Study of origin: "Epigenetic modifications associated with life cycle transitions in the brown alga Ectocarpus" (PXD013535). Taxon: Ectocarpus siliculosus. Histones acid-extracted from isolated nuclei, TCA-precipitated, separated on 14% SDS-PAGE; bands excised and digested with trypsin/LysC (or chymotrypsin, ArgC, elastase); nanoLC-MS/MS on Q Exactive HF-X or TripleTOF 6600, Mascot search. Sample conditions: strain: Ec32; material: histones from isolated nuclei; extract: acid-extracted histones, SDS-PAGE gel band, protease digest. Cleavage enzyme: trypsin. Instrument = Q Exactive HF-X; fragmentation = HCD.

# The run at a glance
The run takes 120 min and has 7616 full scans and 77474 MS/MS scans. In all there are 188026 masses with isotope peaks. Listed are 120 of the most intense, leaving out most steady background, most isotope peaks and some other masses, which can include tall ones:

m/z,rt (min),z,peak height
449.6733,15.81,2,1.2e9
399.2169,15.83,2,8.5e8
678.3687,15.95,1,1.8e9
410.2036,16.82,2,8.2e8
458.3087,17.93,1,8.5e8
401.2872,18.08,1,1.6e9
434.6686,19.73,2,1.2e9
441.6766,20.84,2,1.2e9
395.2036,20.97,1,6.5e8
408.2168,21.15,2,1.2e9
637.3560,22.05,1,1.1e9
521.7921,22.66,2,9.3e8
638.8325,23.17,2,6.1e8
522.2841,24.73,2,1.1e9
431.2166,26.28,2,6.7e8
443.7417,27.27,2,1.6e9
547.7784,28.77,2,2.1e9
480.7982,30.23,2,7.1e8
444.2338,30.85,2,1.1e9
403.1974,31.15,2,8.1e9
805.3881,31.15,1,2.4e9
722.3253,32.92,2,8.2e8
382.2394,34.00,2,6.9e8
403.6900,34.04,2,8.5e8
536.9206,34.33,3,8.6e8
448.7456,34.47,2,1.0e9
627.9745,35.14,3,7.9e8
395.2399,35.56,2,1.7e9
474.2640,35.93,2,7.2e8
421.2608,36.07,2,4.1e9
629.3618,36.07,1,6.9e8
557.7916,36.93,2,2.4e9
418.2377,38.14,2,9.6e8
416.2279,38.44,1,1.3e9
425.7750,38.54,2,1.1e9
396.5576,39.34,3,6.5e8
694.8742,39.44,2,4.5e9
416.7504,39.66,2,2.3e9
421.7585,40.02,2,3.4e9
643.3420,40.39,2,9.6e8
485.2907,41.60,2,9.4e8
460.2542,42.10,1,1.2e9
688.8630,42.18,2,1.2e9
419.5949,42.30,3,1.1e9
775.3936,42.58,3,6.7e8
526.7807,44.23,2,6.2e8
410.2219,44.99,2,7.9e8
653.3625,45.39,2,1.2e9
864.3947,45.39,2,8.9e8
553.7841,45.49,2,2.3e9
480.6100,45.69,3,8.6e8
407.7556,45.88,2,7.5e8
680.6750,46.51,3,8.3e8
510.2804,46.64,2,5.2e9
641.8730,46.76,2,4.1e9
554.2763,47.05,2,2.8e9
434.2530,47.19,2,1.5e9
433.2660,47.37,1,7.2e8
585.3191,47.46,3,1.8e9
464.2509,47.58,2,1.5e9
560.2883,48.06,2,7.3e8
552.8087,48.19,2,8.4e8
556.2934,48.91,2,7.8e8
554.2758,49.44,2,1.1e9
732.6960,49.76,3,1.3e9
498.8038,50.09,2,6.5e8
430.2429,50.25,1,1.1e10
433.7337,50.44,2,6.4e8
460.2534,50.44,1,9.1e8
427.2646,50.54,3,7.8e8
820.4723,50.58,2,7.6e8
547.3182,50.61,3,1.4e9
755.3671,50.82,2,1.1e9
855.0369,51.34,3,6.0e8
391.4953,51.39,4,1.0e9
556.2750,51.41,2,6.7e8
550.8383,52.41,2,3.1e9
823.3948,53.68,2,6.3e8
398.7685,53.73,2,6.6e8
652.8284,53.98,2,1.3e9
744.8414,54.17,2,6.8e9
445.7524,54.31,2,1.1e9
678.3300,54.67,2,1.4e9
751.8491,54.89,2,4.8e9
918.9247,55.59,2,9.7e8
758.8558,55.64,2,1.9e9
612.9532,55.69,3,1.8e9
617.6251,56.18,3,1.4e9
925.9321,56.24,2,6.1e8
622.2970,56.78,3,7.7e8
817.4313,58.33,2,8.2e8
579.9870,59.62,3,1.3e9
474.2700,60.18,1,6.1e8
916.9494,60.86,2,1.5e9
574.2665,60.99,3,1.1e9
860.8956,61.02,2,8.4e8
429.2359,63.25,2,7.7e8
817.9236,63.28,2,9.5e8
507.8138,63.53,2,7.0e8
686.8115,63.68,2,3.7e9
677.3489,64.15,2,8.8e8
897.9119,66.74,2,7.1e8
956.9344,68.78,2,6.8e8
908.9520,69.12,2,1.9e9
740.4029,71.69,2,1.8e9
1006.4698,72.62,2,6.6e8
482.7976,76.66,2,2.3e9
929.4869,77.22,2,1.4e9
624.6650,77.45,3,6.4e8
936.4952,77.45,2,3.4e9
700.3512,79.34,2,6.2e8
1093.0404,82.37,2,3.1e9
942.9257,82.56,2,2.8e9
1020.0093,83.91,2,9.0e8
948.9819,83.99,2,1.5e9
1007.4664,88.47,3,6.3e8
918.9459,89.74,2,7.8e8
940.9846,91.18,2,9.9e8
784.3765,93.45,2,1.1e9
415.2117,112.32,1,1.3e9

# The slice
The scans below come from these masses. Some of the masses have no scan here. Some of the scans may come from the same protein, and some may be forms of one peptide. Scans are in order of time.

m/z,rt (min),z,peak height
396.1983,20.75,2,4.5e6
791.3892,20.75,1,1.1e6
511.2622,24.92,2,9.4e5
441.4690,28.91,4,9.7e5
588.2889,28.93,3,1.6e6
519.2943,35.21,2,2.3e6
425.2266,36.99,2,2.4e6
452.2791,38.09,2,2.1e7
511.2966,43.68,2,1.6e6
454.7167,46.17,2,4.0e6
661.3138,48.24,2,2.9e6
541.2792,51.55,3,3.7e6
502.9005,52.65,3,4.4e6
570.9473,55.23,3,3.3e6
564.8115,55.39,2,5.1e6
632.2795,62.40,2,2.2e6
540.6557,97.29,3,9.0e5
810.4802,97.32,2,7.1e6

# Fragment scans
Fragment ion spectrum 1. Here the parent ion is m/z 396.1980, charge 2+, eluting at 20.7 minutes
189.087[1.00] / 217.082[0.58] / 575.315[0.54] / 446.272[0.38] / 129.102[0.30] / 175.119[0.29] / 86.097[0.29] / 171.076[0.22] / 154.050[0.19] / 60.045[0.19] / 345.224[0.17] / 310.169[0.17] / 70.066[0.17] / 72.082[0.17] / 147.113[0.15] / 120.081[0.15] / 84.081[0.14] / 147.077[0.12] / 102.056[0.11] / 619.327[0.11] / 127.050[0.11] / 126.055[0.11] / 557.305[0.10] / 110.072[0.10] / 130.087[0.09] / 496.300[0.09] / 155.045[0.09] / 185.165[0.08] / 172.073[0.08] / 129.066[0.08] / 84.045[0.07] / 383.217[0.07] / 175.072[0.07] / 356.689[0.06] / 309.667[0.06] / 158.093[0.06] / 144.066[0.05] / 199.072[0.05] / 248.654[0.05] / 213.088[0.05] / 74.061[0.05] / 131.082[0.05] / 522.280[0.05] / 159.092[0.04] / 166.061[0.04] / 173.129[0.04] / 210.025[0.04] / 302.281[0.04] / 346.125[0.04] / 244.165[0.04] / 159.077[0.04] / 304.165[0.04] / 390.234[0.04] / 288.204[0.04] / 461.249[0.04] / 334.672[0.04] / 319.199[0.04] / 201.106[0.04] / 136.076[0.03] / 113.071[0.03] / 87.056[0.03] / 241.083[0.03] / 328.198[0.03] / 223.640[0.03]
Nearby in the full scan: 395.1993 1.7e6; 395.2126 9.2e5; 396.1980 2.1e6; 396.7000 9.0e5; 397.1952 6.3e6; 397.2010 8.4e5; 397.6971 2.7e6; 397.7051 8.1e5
Best match: SEETGLR (99%)
Protein: Lipase (Esi_0167_0014, D8LGE2)
Fragment matches: 60.045 -> a1, 74.061 -> immonium T, 84.045 -> immonium E-18, 86.097 -> immonium L/I, 102.056 -> immonium E, 131.082 -> int TG-28, 158.093 -> y1-17, 159.077 -> int TG, 175.119 -> y1, 189.087 -> a2, 199.072 -> b2-18, 217.082 -> b2, 223.640 -> y4(2+), 288.204 -> y2, 328.198 -> y3-17, 345.224 -> y3, 346.125 -> b3, 446.272 -> y4, 557.305 -> y5-18, 575.315 -> y5

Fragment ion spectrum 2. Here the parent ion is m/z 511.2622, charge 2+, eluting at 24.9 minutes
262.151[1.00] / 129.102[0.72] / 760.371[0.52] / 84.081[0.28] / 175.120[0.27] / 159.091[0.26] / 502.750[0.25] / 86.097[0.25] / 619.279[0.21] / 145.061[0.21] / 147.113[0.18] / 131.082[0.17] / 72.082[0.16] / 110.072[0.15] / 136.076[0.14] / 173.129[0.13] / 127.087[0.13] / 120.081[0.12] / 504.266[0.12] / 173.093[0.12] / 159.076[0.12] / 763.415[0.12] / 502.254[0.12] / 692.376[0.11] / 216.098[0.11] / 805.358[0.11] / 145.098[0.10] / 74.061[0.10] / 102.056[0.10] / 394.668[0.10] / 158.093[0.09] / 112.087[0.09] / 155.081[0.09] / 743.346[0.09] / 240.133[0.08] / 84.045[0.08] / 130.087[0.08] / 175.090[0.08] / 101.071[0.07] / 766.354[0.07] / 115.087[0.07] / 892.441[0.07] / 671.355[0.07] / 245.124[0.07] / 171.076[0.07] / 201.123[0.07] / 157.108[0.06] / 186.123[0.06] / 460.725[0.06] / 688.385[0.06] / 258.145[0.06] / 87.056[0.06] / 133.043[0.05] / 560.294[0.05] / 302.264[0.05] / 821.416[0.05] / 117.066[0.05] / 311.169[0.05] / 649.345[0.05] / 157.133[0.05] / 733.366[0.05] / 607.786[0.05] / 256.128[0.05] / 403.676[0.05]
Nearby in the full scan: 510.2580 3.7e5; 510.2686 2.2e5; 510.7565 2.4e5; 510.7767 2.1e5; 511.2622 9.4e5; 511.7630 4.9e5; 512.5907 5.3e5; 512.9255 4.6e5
Best match: RFGGGLGDSR (60%) or none of these (40%)
Protein: RRM domain-containing protein (Esi_0048_0093, D7G2P6), if the peptide is right
Fragment matches: 86.097 -> immonium L/I, 112.087 -> immonium R-17, 120.081 -> immonium F, 157.108 -> y1-18, 158.093 -> y1-17, 175.120 -> y1, 245.124 -> y2-17, 262.151 -> y2, 502.254 -> precursor-18(2+), 502.750 -> precursor-17(2+), 743.346 -> b8-17, 760.371 -> b8

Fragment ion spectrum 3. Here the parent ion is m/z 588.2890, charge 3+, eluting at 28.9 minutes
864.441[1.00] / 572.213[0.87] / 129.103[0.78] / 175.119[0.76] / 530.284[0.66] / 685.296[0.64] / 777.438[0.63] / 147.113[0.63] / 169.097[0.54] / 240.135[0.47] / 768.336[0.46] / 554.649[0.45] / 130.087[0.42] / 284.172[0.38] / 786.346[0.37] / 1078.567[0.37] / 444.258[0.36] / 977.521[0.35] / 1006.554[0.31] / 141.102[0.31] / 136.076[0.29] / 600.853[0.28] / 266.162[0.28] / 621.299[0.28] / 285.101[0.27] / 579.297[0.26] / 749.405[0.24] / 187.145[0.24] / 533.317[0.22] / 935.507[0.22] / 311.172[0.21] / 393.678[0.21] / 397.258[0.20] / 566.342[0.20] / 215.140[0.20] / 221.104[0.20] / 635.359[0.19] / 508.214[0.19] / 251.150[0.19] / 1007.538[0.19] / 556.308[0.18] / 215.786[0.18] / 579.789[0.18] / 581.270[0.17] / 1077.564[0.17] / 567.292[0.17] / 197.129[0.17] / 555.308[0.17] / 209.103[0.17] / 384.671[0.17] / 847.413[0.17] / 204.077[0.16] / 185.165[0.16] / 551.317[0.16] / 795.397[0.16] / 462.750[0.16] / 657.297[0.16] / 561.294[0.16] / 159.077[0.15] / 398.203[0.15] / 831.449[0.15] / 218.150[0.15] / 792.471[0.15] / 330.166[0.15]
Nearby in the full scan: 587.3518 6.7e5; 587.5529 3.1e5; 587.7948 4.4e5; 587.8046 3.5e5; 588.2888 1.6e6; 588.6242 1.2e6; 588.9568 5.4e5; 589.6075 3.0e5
Best match: HM(+15.99)GTEITLDNTHLHK (99%)
Protein: Lipase (Esi_0167_0014, D8LGE2)
Fragment matches: 129.103 -> y1-18, 130.087 -> y1-17, 147.113 -> y1, 221.104 -> b2-64, 266.162 -> y2-18, 284.172 -> y2, 285.101 -> b2, 330.166 -> int TLD, 384.671 -> b7-18(2+), 393.678 -> b7(2+), 397.258 -> y3, 508.214 -> b5-64, 572.213 -> b5, 621.299 -> b6-64, 635.359 -> y5, 685.296 -> b6, 749.405 -> y6, 768.336 -> b7-18, 786.346 -> b7, 847.413 -> y7-17, 864.441 -> y7, 977.521 -> y8, 1078.567 -> y9

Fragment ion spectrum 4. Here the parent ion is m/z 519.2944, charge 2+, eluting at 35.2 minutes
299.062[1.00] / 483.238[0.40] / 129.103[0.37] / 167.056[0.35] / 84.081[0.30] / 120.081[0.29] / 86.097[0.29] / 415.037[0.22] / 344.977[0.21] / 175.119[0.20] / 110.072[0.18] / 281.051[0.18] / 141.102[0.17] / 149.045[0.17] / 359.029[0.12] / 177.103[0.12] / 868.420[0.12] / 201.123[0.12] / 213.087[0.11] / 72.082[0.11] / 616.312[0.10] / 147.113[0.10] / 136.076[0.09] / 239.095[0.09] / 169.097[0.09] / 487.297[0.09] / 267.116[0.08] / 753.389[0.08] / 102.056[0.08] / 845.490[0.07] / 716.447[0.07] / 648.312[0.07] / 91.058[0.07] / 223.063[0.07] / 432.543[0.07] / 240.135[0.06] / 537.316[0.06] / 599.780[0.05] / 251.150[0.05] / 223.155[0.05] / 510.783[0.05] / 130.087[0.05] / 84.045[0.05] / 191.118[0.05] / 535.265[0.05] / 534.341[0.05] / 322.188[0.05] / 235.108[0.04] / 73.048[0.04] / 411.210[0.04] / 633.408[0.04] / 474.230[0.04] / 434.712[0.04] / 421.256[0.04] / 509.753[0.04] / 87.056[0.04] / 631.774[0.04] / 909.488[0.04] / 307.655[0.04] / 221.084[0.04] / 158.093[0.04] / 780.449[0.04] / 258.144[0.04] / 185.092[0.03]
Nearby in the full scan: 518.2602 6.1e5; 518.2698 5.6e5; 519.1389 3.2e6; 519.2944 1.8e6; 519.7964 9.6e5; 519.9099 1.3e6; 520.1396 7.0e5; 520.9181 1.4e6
Best match: KEM(+15.99)VIVFR (99%)
Protein: Lipase (Esi_0167_0014, D8LGE2)
Fragment matches: 72.082 -> immonium V, 84.045 -> immonium E-18, 84.081 -> immonium K-17, 86.097 -> immonium L/I, 102.056 -> immonium E, 120.081 -> immonium F, 158.093 -> y1-17, 175.119 -> y1, 240.135 -> b2-18, 258.144 -> b2, 322.188 -> y2, 421.256 -> y3, 487.297 -> precursor-64(2+), 510.783 -> precursor-17(2+), 534.341 -> y4, 633.408 -> y5, 716.447 -> y6-64, 780.449 -> y6, 845.490 -> y7-64, 909.488 -> y7

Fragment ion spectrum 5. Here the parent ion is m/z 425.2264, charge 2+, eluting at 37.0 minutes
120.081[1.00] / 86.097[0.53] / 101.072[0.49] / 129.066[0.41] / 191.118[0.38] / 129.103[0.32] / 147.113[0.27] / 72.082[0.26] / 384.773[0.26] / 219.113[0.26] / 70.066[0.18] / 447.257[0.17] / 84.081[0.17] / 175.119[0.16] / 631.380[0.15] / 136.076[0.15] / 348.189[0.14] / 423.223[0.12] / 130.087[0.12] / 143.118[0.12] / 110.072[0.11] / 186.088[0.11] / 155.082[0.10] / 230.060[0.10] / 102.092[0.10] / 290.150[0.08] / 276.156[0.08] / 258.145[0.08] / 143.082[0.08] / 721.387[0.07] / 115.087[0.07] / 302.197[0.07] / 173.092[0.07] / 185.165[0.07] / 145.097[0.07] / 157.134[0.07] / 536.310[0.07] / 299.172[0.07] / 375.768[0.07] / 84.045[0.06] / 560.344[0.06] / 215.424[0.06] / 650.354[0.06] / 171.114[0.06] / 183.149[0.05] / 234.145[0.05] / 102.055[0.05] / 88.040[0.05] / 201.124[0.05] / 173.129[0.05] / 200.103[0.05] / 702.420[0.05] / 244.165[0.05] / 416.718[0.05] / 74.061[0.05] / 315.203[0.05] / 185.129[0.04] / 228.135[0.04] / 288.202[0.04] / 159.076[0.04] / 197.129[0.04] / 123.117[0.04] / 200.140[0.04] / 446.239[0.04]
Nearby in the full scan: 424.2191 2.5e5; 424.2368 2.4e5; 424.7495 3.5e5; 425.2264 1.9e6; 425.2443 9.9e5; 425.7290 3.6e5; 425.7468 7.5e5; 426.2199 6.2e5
Best match: GAANLFEK (99%)
Protein: RRM domain-containing protein (Esi_0048_0093, D7G2P6)
Fragment matches: 84.045 -> immonium E-18, 84.081 -> immonium K-17, 86.097 -> immonium L/I, 101.072 -> a2, 102.055 -> immonium E, 115.087 -> int AA-28, 120.081 -> immonium F, 129.066 -> b2, 129.103 -> y1-18, 130.087 -> y1-17, 143.082 -> int AA, 147.113 -> y1, 186.088 -> int AN, 200.103 -> b3, 200.140 -> int NL-28, 228.135 -> int NL, 258.145 -> y2-18, 276.156 -> y2, 299.172 -> int ANL, 416.718 -> precursor-17(2+), 423.223 -> y3, 446.239 -> int ANLF, 536.310 -> y4, 650.354 -> y5, 721.387 -> y6

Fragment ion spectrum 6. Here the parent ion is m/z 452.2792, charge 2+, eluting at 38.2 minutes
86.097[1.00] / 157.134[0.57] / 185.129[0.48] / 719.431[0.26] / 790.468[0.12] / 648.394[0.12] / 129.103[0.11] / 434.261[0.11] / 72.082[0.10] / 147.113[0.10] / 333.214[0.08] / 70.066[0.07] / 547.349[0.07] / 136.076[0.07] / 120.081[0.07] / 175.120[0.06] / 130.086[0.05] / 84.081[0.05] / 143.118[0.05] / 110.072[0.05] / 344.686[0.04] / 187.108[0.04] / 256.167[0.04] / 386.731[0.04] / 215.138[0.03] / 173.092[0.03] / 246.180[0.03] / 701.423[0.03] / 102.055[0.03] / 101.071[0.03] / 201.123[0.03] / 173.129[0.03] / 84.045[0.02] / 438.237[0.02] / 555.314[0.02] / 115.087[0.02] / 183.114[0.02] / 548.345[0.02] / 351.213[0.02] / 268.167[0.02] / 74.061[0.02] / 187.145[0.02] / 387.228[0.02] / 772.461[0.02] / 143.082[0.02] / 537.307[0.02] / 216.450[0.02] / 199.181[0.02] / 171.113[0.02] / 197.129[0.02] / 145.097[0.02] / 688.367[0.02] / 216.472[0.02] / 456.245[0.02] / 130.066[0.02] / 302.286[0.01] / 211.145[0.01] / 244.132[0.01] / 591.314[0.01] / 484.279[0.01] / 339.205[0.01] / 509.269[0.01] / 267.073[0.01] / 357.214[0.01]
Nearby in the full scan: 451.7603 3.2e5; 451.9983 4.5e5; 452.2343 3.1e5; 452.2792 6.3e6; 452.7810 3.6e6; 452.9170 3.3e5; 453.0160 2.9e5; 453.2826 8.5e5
Best match: LAATLTSVK (99%)
Protein: Long chain acyl-coA synthetase (LACS, D7G3T1)
Fragment matches: 72.082 -> immonium V, 74.061 -> immonium T, 84.081 -> immonium K-17, 86.097 -> immonium L/I, 115.087 -> int AA-28, 129.103 -> y1-18, 130.086 -> y1-17, 143.082 -> int AA, 145.097 -> int AT-28, 147.113 -> y1, 157.134 -> a2, 173.092 -> int AT, 185.129 -> b2, 187.108 -> int SV, 187.145 -> int TL-28, 197.129 -> int TL-18, 215.138 -> int TL, 244.132 -> int AAT, 246.180 -> y2, 256.167 -> b3, 333.214 -> y3, 339.205 -> b4-18, 351.213 -> y7-18(2+), 357.214 -> b4, 386.731 -> y8-18(2+), 387.228 -> y8-17(2+), 434.261 -> y4, 547.349 -> y5, 648.394 -> y6, 701.423 -> y7-18, 719.431 -> y7, 772.461 -> y8-18, 790.468 -> y8

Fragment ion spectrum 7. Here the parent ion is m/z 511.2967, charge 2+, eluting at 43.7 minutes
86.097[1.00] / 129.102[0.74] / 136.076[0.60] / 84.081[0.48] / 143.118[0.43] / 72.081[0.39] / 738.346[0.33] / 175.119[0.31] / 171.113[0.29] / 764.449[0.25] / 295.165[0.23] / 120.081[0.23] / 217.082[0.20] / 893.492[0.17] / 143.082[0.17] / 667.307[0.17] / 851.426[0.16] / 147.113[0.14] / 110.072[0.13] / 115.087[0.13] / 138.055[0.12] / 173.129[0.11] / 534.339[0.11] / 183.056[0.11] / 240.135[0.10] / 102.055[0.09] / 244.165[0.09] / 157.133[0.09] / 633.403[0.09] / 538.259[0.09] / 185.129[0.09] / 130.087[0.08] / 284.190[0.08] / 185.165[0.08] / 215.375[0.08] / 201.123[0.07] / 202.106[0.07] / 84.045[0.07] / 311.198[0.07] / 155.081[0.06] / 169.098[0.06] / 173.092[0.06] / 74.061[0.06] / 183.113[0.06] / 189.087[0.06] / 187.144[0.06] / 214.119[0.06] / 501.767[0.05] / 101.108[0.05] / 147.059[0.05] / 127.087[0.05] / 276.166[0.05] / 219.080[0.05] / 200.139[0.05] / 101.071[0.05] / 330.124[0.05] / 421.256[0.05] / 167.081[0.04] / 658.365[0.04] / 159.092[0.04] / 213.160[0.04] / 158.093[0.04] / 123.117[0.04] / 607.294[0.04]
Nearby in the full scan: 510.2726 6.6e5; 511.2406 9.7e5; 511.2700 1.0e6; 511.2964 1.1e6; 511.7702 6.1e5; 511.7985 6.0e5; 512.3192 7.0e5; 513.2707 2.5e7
Against scan 4, this peptide measures about 16.00 Da lighter. Recurring here: that scan's y1, y3, y4 and y5. Shifted by that mass: that scan's y6 to 764.449, y7 to 893.492.
Best match: KEMVIVFR (99%)
Protein: Lipase (Esi_0167_0014, D8LGE2)
Fragment matches: 72.081 -> immonium V, 84.045 -> immonium E-18, 84.081 -> immonium K-17, 86.097 -> immonium L/I, 101.108 -> a1, 102.055 -> immonium E, 120.081 -> immonium F, 158.093 -> y1-17, 175.119 -> y1, 240.135 -> b2-18, 421.256 -> y3, 534.339 -> y4, 633.403 -> y5, 764.449 -> y6, 893.492 -> y7

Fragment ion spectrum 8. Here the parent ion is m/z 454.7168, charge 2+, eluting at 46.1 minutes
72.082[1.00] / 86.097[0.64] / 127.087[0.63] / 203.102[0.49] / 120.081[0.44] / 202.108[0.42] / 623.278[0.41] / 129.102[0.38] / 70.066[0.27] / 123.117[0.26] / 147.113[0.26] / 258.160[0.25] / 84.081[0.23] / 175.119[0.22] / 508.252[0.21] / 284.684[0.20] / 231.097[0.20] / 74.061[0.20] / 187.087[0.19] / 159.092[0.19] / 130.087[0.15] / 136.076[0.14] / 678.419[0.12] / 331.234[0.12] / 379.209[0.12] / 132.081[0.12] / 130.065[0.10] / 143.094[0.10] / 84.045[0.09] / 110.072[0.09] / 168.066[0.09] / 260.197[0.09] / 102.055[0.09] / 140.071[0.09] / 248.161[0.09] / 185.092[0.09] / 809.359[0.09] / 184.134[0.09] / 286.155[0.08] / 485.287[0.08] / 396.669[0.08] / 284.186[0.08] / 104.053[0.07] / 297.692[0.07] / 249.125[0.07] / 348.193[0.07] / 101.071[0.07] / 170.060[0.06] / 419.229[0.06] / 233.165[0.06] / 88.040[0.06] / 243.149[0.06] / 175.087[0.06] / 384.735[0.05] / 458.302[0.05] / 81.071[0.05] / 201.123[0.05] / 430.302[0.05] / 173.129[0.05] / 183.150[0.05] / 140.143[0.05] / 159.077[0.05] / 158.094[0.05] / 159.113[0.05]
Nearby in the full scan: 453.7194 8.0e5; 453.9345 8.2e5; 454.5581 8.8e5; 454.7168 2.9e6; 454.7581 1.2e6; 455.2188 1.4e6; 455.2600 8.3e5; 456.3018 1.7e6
Best match: VWDEGFR (80%) or none of these (20%)
Protein: Lipase (Esi_0167_0014, D8LGE2), if the peptide is right
Fragment matches: 72.082 -> immonium V, 84.045 -> immonium E-18, 88.040 -> immonium D, 102.055 -> immonium E, 120.081 -> immonium F, 158.094 -> y1-17, 159.092 -> immonium W, 175.119 -> y1, 258.160 -> a2, 286.155 -> b2, 379.209 -> y3, 396.669 -> y6-17(2+), 508.252 -> y4, 623.278 -> y5, 809.359 -> y6

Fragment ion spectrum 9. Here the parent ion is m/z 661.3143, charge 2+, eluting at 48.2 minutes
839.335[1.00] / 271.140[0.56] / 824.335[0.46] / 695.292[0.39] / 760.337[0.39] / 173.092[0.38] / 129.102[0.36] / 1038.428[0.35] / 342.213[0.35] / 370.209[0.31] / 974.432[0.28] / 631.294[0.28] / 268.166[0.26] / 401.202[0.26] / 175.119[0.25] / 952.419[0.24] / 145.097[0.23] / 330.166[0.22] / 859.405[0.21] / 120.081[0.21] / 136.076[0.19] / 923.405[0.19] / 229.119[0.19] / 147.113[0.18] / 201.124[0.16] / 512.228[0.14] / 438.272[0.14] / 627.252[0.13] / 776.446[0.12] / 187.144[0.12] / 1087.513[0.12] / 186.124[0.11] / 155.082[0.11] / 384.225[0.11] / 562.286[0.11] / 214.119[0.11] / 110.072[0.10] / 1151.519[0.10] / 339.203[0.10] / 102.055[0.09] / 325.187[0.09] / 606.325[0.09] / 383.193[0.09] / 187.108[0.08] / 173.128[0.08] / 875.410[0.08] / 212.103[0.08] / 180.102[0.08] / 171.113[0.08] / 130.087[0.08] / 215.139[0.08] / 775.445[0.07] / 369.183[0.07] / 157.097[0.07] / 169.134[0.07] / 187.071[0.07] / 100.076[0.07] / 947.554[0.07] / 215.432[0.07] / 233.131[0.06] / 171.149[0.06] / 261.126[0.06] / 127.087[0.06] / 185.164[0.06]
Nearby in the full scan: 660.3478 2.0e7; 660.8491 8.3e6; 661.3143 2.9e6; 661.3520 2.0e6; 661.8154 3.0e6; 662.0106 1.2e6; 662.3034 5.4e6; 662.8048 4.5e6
Best match: VGNVIPDDYC(+71.04)R (75%) or none of these (25%)
Protein: Lipase (Esi_0167_0014, D8LGE2), if the peptide is right
Fragment matches: 129.102 -> a2, 136.076 -> immonium Y, 157.097 -> b2, 175.119 -> y1, 271.140 -> b3, 342.213 -> a4, 370.209 -> b4, 384.225 -> int GNVI, 512.228 -> y3, 627.252 -> y4, 839.335 -> y6, 952.419 -> y7

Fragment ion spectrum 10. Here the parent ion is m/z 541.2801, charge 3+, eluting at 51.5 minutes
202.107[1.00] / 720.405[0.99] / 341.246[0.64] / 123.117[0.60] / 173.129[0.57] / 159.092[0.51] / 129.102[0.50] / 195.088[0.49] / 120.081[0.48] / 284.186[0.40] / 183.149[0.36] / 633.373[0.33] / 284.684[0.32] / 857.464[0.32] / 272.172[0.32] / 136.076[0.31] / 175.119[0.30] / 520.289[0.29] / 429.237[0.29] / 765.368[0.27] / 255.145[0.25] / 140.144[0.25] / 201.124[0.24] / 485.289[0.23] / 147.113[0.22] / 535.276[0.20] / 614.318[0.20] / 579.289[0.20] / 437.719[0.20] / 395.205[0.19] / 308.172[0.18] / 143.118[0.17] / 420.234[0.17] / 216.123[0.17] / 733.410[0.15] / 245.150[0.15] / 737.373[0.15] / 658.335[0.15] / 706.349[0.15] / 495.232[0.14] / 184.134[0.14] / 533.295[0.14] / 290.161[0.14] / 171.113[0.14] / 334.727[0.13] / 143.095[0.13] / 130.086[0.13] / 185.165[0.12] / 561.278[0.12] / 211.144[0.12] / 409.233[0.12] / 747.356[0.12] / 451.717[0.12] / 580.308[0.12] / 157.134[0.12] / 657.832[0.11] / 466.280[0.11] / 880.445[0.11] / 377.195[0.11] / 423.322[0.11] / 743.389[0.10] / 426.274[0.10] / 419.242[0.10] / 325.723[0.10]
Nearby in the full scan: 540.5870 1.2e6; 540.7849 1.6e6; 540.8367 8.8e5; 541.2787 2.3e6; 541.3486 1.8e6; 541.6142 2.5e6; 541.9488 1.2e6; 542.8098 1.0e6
Best match: HGISPSWHSLTFPR (99%)
Protein: Lipase (Esi_0167_0014, D8LGE2)
Fragment matches: 120.081 -> immonium F, 143.118 -> int GI-28, 159.092 -> immonium W, 171.113 -> int GI, 173.129 -> int IS-28, 175.119 -> y1, 195.088 -> b2, 201.124 -> int IS, 255.145 -> y2-17, 272.172 -> y2, 290.161 -> b3-18, 308.172 -> b3, 377.195 -> b4-18, 395.205 -> b4, 419.242 -> y3, 420.234 -> y7-18(2+), 429.237 -> y7(2+), 451.717 -> b8(2+), 495.232 -> b9(2+), 520.289 -> y4, 535.276 -> precursor-18(3+), 561.278 -> b6-18, 579.289 -> b6, 614.318 -> y10(2+), 633.373 -> y5, 657.832 -> y11(2+), 658.335 -> y11(2+)+i, 720.405 -> y6, 737.373 -> a7, 747.356 -> b7-18, 765.368 -> b7, 857.464 -> y7

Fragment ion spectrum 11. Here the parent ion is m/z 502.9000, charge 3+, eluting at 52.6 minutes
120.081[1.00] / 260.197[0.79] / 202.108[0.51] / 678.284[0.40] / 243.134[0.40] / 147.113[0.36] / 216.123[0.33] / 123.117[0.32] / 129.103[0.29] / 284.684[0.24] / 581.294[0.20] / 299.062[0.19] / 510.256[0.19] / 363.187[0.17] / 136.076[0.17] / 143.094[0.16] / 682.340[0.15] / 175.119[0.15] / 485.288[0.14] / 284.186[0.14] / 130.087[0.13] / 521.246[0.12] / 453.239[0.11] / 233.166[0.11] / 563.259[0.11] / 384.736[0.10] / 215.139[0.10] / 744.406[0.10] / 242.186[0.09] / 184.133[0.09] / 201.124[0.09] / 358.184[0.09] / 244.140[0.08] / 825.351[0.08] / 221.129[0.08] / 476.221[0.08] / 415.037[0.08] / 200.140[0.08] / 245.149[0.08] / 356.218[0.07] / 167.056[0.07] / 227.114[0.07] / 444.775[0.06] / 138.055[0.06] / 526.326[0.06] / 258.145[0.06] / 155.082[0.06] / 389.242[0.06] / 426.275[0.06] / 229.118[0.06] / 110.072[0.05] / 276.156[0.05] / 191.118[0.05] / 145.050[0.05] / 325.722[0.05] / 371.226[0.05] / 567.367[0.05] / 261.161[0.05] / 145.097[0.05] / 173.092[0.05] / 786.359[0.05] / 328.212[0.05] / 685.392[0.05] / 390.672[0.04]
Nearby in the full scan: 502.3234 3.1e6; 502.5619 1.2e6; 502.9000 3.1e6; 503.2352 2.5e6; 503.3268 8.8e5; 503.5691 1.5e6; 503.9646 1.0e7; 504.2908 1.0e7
Best match: SRFGDDFTAFSEK (99%)
Protein: Lipase (Esi_0167_0014, D8LGE2)
Fragment matches: 120.081 -> immonium F, 129.103 -> y1-18, 130.087 -> y1-17, 147.113 -> y1, 173.092 -> y3-18(2+), 227.114 -> b2-17, 244.140 -> b2, 258.145 -> y2-18, 276.156 -> y2, 363.187 -> y3, 510.256 -> y4, 563.259 -> b5, 581.294 -> y5, 678.284 -> b6, 682.340 -> y6, 825.351 -> b7

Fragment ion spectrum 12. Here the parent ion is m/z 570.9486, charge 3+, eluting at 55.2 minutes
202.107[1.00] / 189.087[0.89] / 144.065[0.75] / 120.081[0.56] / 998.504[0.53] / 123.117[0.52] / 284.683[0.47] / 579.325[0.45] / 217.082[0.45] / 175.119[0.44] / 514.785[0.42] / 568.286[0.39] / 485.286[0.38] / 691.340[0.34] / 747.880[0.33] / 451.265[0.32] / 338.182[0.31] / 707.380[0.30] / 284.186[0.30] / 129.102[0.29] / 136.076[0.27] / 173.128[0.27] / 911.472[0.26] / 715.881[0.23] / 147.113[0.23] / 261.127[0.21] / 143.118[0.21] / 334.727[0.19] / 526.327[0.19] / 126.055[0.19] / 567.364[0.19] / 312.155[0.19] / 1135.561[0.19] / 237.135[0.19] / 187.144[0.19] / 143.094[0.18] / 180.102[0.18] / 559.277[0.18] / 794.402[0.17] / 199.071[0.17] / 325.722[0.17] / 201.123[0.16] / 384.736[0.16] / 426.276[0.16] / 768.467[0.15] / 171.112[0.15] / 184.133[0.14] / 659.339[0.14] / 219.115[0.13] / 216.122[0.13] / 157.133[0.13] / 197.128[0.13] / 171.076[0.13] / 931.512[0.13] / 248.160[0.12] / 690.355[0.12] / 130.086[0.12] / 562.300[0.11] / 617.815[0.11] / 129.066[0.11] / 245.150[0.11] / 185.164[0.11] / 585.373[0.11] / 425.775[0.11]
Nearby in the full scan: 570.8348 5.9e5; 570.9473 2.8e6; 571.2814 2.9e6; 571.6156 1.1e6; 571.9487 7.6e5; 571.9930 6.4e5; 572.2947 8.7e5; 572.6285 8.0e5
Best match: DTLM(+15.99)VHSGFQQLYR (99%)
Protein: Lipase (Esi_0167_0014, D8LGE2)
Fragment matches: 120.081 -> immonium F, 136.076 -> immonium Y, 175.119 -> y1, 189.087 -> a2, 199.071 -> b2-18, 217.082 -> b2, 237.135 -> int VH, 261.127 -> int LM(+15.99), 312.155 -> b3-18, 338.182 -> y2, 451.265 -> y3, 559.277 -> y9-18(2+), 562.300 -> y4-17, 568.286 -> y9(2+), 579.325 -> y4, 617.815 -> y10(2+), 659.339 -> y11-64(2+), 690.355 -> y5-17, 691.340 -> y11(2+), 707.380 -> y5, 715.881 -> y12-64(2+), 747.880 -> y12(2+), 911.472 -> y7, 998.504 -> y8, 1135.561 -> y9

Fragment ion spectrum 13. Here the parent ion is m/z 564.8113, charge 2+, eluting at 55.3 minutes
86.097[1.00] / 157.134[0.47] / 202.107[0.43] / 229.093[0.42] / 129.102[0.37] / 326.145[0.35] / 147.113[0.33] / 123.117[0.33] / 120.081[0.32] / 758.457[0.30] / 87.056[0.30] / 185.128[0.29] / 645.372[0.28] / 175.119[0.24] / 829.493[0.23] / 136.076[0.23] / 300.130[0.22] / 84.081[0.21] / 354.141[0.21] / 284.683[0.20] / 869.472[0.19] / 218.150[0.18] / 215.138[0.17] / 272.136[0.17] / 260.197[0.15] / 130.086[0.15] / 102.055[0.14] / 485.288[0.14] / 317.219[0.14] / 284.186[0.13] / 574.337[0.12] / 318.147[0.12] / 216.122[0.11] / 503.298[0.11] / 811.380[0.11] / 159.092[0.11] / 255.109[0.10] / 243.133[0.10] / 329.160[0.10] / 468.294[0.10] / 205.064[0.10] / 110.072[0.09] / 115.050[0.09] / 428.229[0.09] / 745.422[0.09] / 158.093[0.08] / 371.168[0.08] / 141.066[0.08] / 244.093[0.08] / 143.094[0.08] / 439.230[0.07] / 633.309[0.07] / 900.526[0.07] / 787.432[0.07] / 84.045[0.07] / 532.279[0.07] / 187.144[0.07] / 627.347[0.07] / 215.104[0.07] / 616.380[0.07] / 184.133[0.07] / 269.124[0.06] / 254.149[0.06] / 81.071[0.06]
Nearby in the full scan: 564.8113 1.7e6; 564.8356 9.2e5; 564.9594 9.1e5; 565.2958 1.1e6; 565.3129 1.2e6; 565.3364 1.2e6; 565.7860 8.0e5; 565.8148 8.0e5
Best match: GGNAALAAWVAK (99%)
Protein: Lipase (Esi_0167_0014, D8LGE2)
Fragment matches: 84.081 -> immonium K-17, 86.097 -> immonium L/I, 87.056 -> a2, 115.050 -> b2, 129.102 -> y1-18, 130.086 -> y1-17, 147.113 -> y1, 159.092 -> immonium W, 218.150 -> y2, 229.093 -> b3, 272.136 -> a4, 300.130 -> b4, 317.219 -> y3, 329.160 -> int AAW, 354.141 -> b5-17, 371.168 -> b5, 428.229 -> int AAWV, 485.288 -> y4-18, 503.298 -> y4, 574.337 -> y5, 645.372 -> y6, 758.457 -> y7, 829.493 -> y8, 900.526 -> y9

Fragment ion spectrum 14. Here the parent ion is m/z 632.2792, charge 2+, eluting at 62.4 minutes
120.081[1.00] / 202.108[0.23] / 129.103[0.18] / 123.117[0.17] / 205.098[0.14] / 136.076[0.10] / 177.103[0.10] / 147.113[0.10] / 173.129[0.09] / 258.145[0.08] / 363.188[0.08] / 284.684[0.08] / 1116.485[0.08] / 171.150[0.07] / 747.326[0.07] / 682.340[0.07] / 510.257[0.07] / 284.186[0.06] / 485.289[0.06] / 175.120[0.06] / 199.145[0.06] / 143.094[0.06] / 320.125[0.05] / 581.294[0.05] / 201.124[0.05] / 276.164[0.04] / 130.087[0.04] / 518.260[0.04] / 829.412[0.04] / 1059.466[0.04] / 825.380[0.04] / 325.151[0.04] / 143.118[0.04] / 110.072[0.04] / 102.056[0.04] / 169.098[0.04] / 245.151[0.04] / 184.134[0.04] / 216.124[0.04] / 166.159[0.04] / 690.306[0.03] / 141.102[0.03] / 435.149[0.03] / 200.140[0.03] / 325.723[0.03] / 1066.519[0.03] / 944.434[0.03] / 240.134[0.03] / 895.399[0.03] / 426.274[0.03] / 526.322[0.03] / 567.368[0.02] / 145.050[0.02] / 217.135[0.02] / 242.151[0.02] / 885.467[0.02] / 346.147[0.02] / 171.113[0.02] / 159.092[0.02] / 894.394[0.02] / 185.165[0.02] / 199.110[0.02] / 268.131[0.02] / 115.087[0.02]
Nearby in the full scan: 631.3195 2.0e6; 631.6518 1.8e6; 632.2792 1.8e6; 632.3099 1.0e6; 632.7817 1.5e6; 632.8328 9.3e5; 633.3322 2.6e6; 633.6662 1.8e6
Relative to scan 11, the neutral mass is about 243.13 Da lighter. The peaks in common include that scan's y1, y3, y4, y5 and y6. Shifted by that mass: that scan's b5 to 320.125 (b3 here), b6 to 435.149 (b4 here).
Best match: FGDDFTAFSEK (99%)
Protein: Lipase (Esi_0167_0014, D8LGE2)
Fragment matches: 102.056 -> immonium E, 120.081 -> immonium F, 129.103 -> y1-18, 130.087 -> y1-17, 147.113 -> y1, 177.103 -> a2, 205.098 -> b2, 258.145 -> y2-18, 320.125 -> b3, 363.188 -> y3, 435.149 -> b4, 510.257 -> y4, 581.294 -> y5, 682.340 -> y6, 829.412 -> y7, 944.434 -> y8, 1059.466 -> y9, 1116.485 -> y10

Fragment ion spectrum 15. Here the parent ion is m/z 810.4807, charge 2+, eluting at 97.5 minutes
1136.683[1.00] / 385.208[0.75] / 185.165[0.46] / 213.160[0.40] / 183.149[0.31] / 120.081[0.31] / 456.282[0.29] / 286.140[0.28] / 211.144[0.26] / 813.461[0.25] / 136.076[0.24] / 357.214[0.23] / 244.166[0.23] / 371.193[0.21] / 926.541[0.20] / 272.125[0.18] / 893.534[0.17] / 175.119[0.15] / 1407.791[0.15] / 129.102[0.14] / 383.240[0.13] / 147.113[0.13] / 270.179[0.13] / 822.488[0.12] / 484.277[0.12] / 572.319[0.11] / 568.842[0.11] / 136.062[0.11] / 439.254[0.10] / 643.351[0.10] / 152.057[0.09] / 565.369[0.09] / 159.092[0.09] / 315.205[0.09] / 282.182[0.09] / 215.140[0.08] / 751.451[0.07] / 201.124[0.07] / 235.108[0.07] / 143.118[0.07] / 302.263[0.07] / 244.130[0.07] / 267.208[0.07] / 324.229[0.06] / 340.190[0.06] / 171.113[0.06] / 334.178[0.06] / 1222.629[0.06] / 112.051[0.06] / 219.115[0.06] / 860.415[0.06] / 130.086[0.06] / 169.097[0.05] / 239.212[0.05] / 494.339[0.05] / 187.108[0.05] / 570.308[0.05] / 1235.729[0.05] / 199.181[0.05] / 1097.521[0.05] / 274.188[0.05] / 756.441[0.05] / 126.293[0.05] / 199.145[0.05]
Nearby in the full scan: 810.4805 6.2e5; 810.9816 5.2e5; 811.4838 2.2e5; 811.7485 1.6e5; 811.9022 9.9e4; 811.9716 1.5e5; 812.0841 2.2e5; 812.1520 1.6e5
Best match: VLGDVPILGLAWAAPK (99%)
Protein: Lipase (Esi_0167_0014, D8LGE2)
Fragment matches: 129.102 -> y1-18, 130.086 -> y1-17, 143.118 -> int LG-28, 147.113 -> y1, 159.092 -> immonium W, 169.097 -> int AP, 171.113 -> int LG, 183.149 -> int PI-28, 185.165 -> a2, 211.144 -> int PI, 213.160 -> b2, 244.166 -> y2, 270.179 -> b3, 272.125 -> int GDV, 286.140 -> int LGD, 315.205 -> y3, 324.229 -> int PIL, 357.214 -> a4, 385.208 -> b4, 456.282 -> a5, 484.277 -> b5, 565.369 -> int PILGLA, 568.842 -> y11(2+), 572.319 -> y5, 643.351 -> y6, 756.441 -> y7, 813.461 -> y8, 926.541 -> y9, 1136.683 -> y11, 1407.791 -> y14

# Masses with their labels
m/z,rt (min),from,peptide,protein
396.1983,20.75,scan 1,SEETGLR,Lipase (D8LGE2)
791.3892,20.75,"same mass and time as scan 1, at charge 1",SEETGLR,Lipase (D8LGE2)
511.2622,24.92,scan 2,RFGGGLGDSR (uncertain),"RRM domain-containing protein (D7G2P6), if the peptide is right"
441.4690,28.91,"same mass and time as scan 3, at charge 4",HM(+15.99)GTEITLDNTHLHK,Lipase (D8LGE2)
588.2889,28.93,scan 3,HM(+15.99)GTEITLDNTHLHK,Lipase (D8LGE2)
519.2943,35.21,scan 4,KEM(+15.99)VIVFR,Lipase (D8LGE2)
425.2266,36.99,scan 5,GAANLFEK,RRM domain-containing protein (D7G2P6)
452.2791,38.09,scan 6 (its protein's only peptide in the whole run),LAATLTSVK,LACS (rests on one peptide)
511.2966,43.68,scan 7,KEMVIVFR,Lipase (D8LGE2)
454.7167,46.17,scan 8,VWDEGFR (uncertain),"Lipase (D8LGE2), if the peptide is right"
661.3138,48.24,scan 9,VGNVIPDDYC(+71.04)R (uncertain),"Lipase (D8LGE2), if the peptide is right"
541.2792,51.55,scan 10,HGISPSWHSLTFPR,Lipase (D8LGE2)
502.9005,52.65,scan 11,SRFGDDFTAFSEK,Lipase (D8LGE2)
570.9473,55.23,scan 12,DTLM(+15.99)VHSGFQQLYR,Lipase (D8LGE2)
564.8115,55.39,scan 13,GGNAALAAWVAK,Lipase (D8LGE2)
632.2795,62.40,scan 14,FGDDFTAFSEK,Lipase (D8LGE2)
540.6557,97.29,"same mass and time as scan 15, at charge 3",VLGDVPILGLAWAAPK,Lipase (D8LGE2)
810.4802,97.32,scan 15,VLGDVPILGLAWAAPK,Lipase (D8LGE2)

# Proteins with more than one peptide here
- Scans 1, 3, 4, 7, 10, 11, 12, 13, 14 and 15: 9 peptides of Lipase (Esi_0167_0014, D8LGE2). These scans cover residues 98-104, 107-119, 173-180, 215-228, 283-310, 344-358 and 405-418 of its 422 residues. Scans 8 and 9 may belong here too.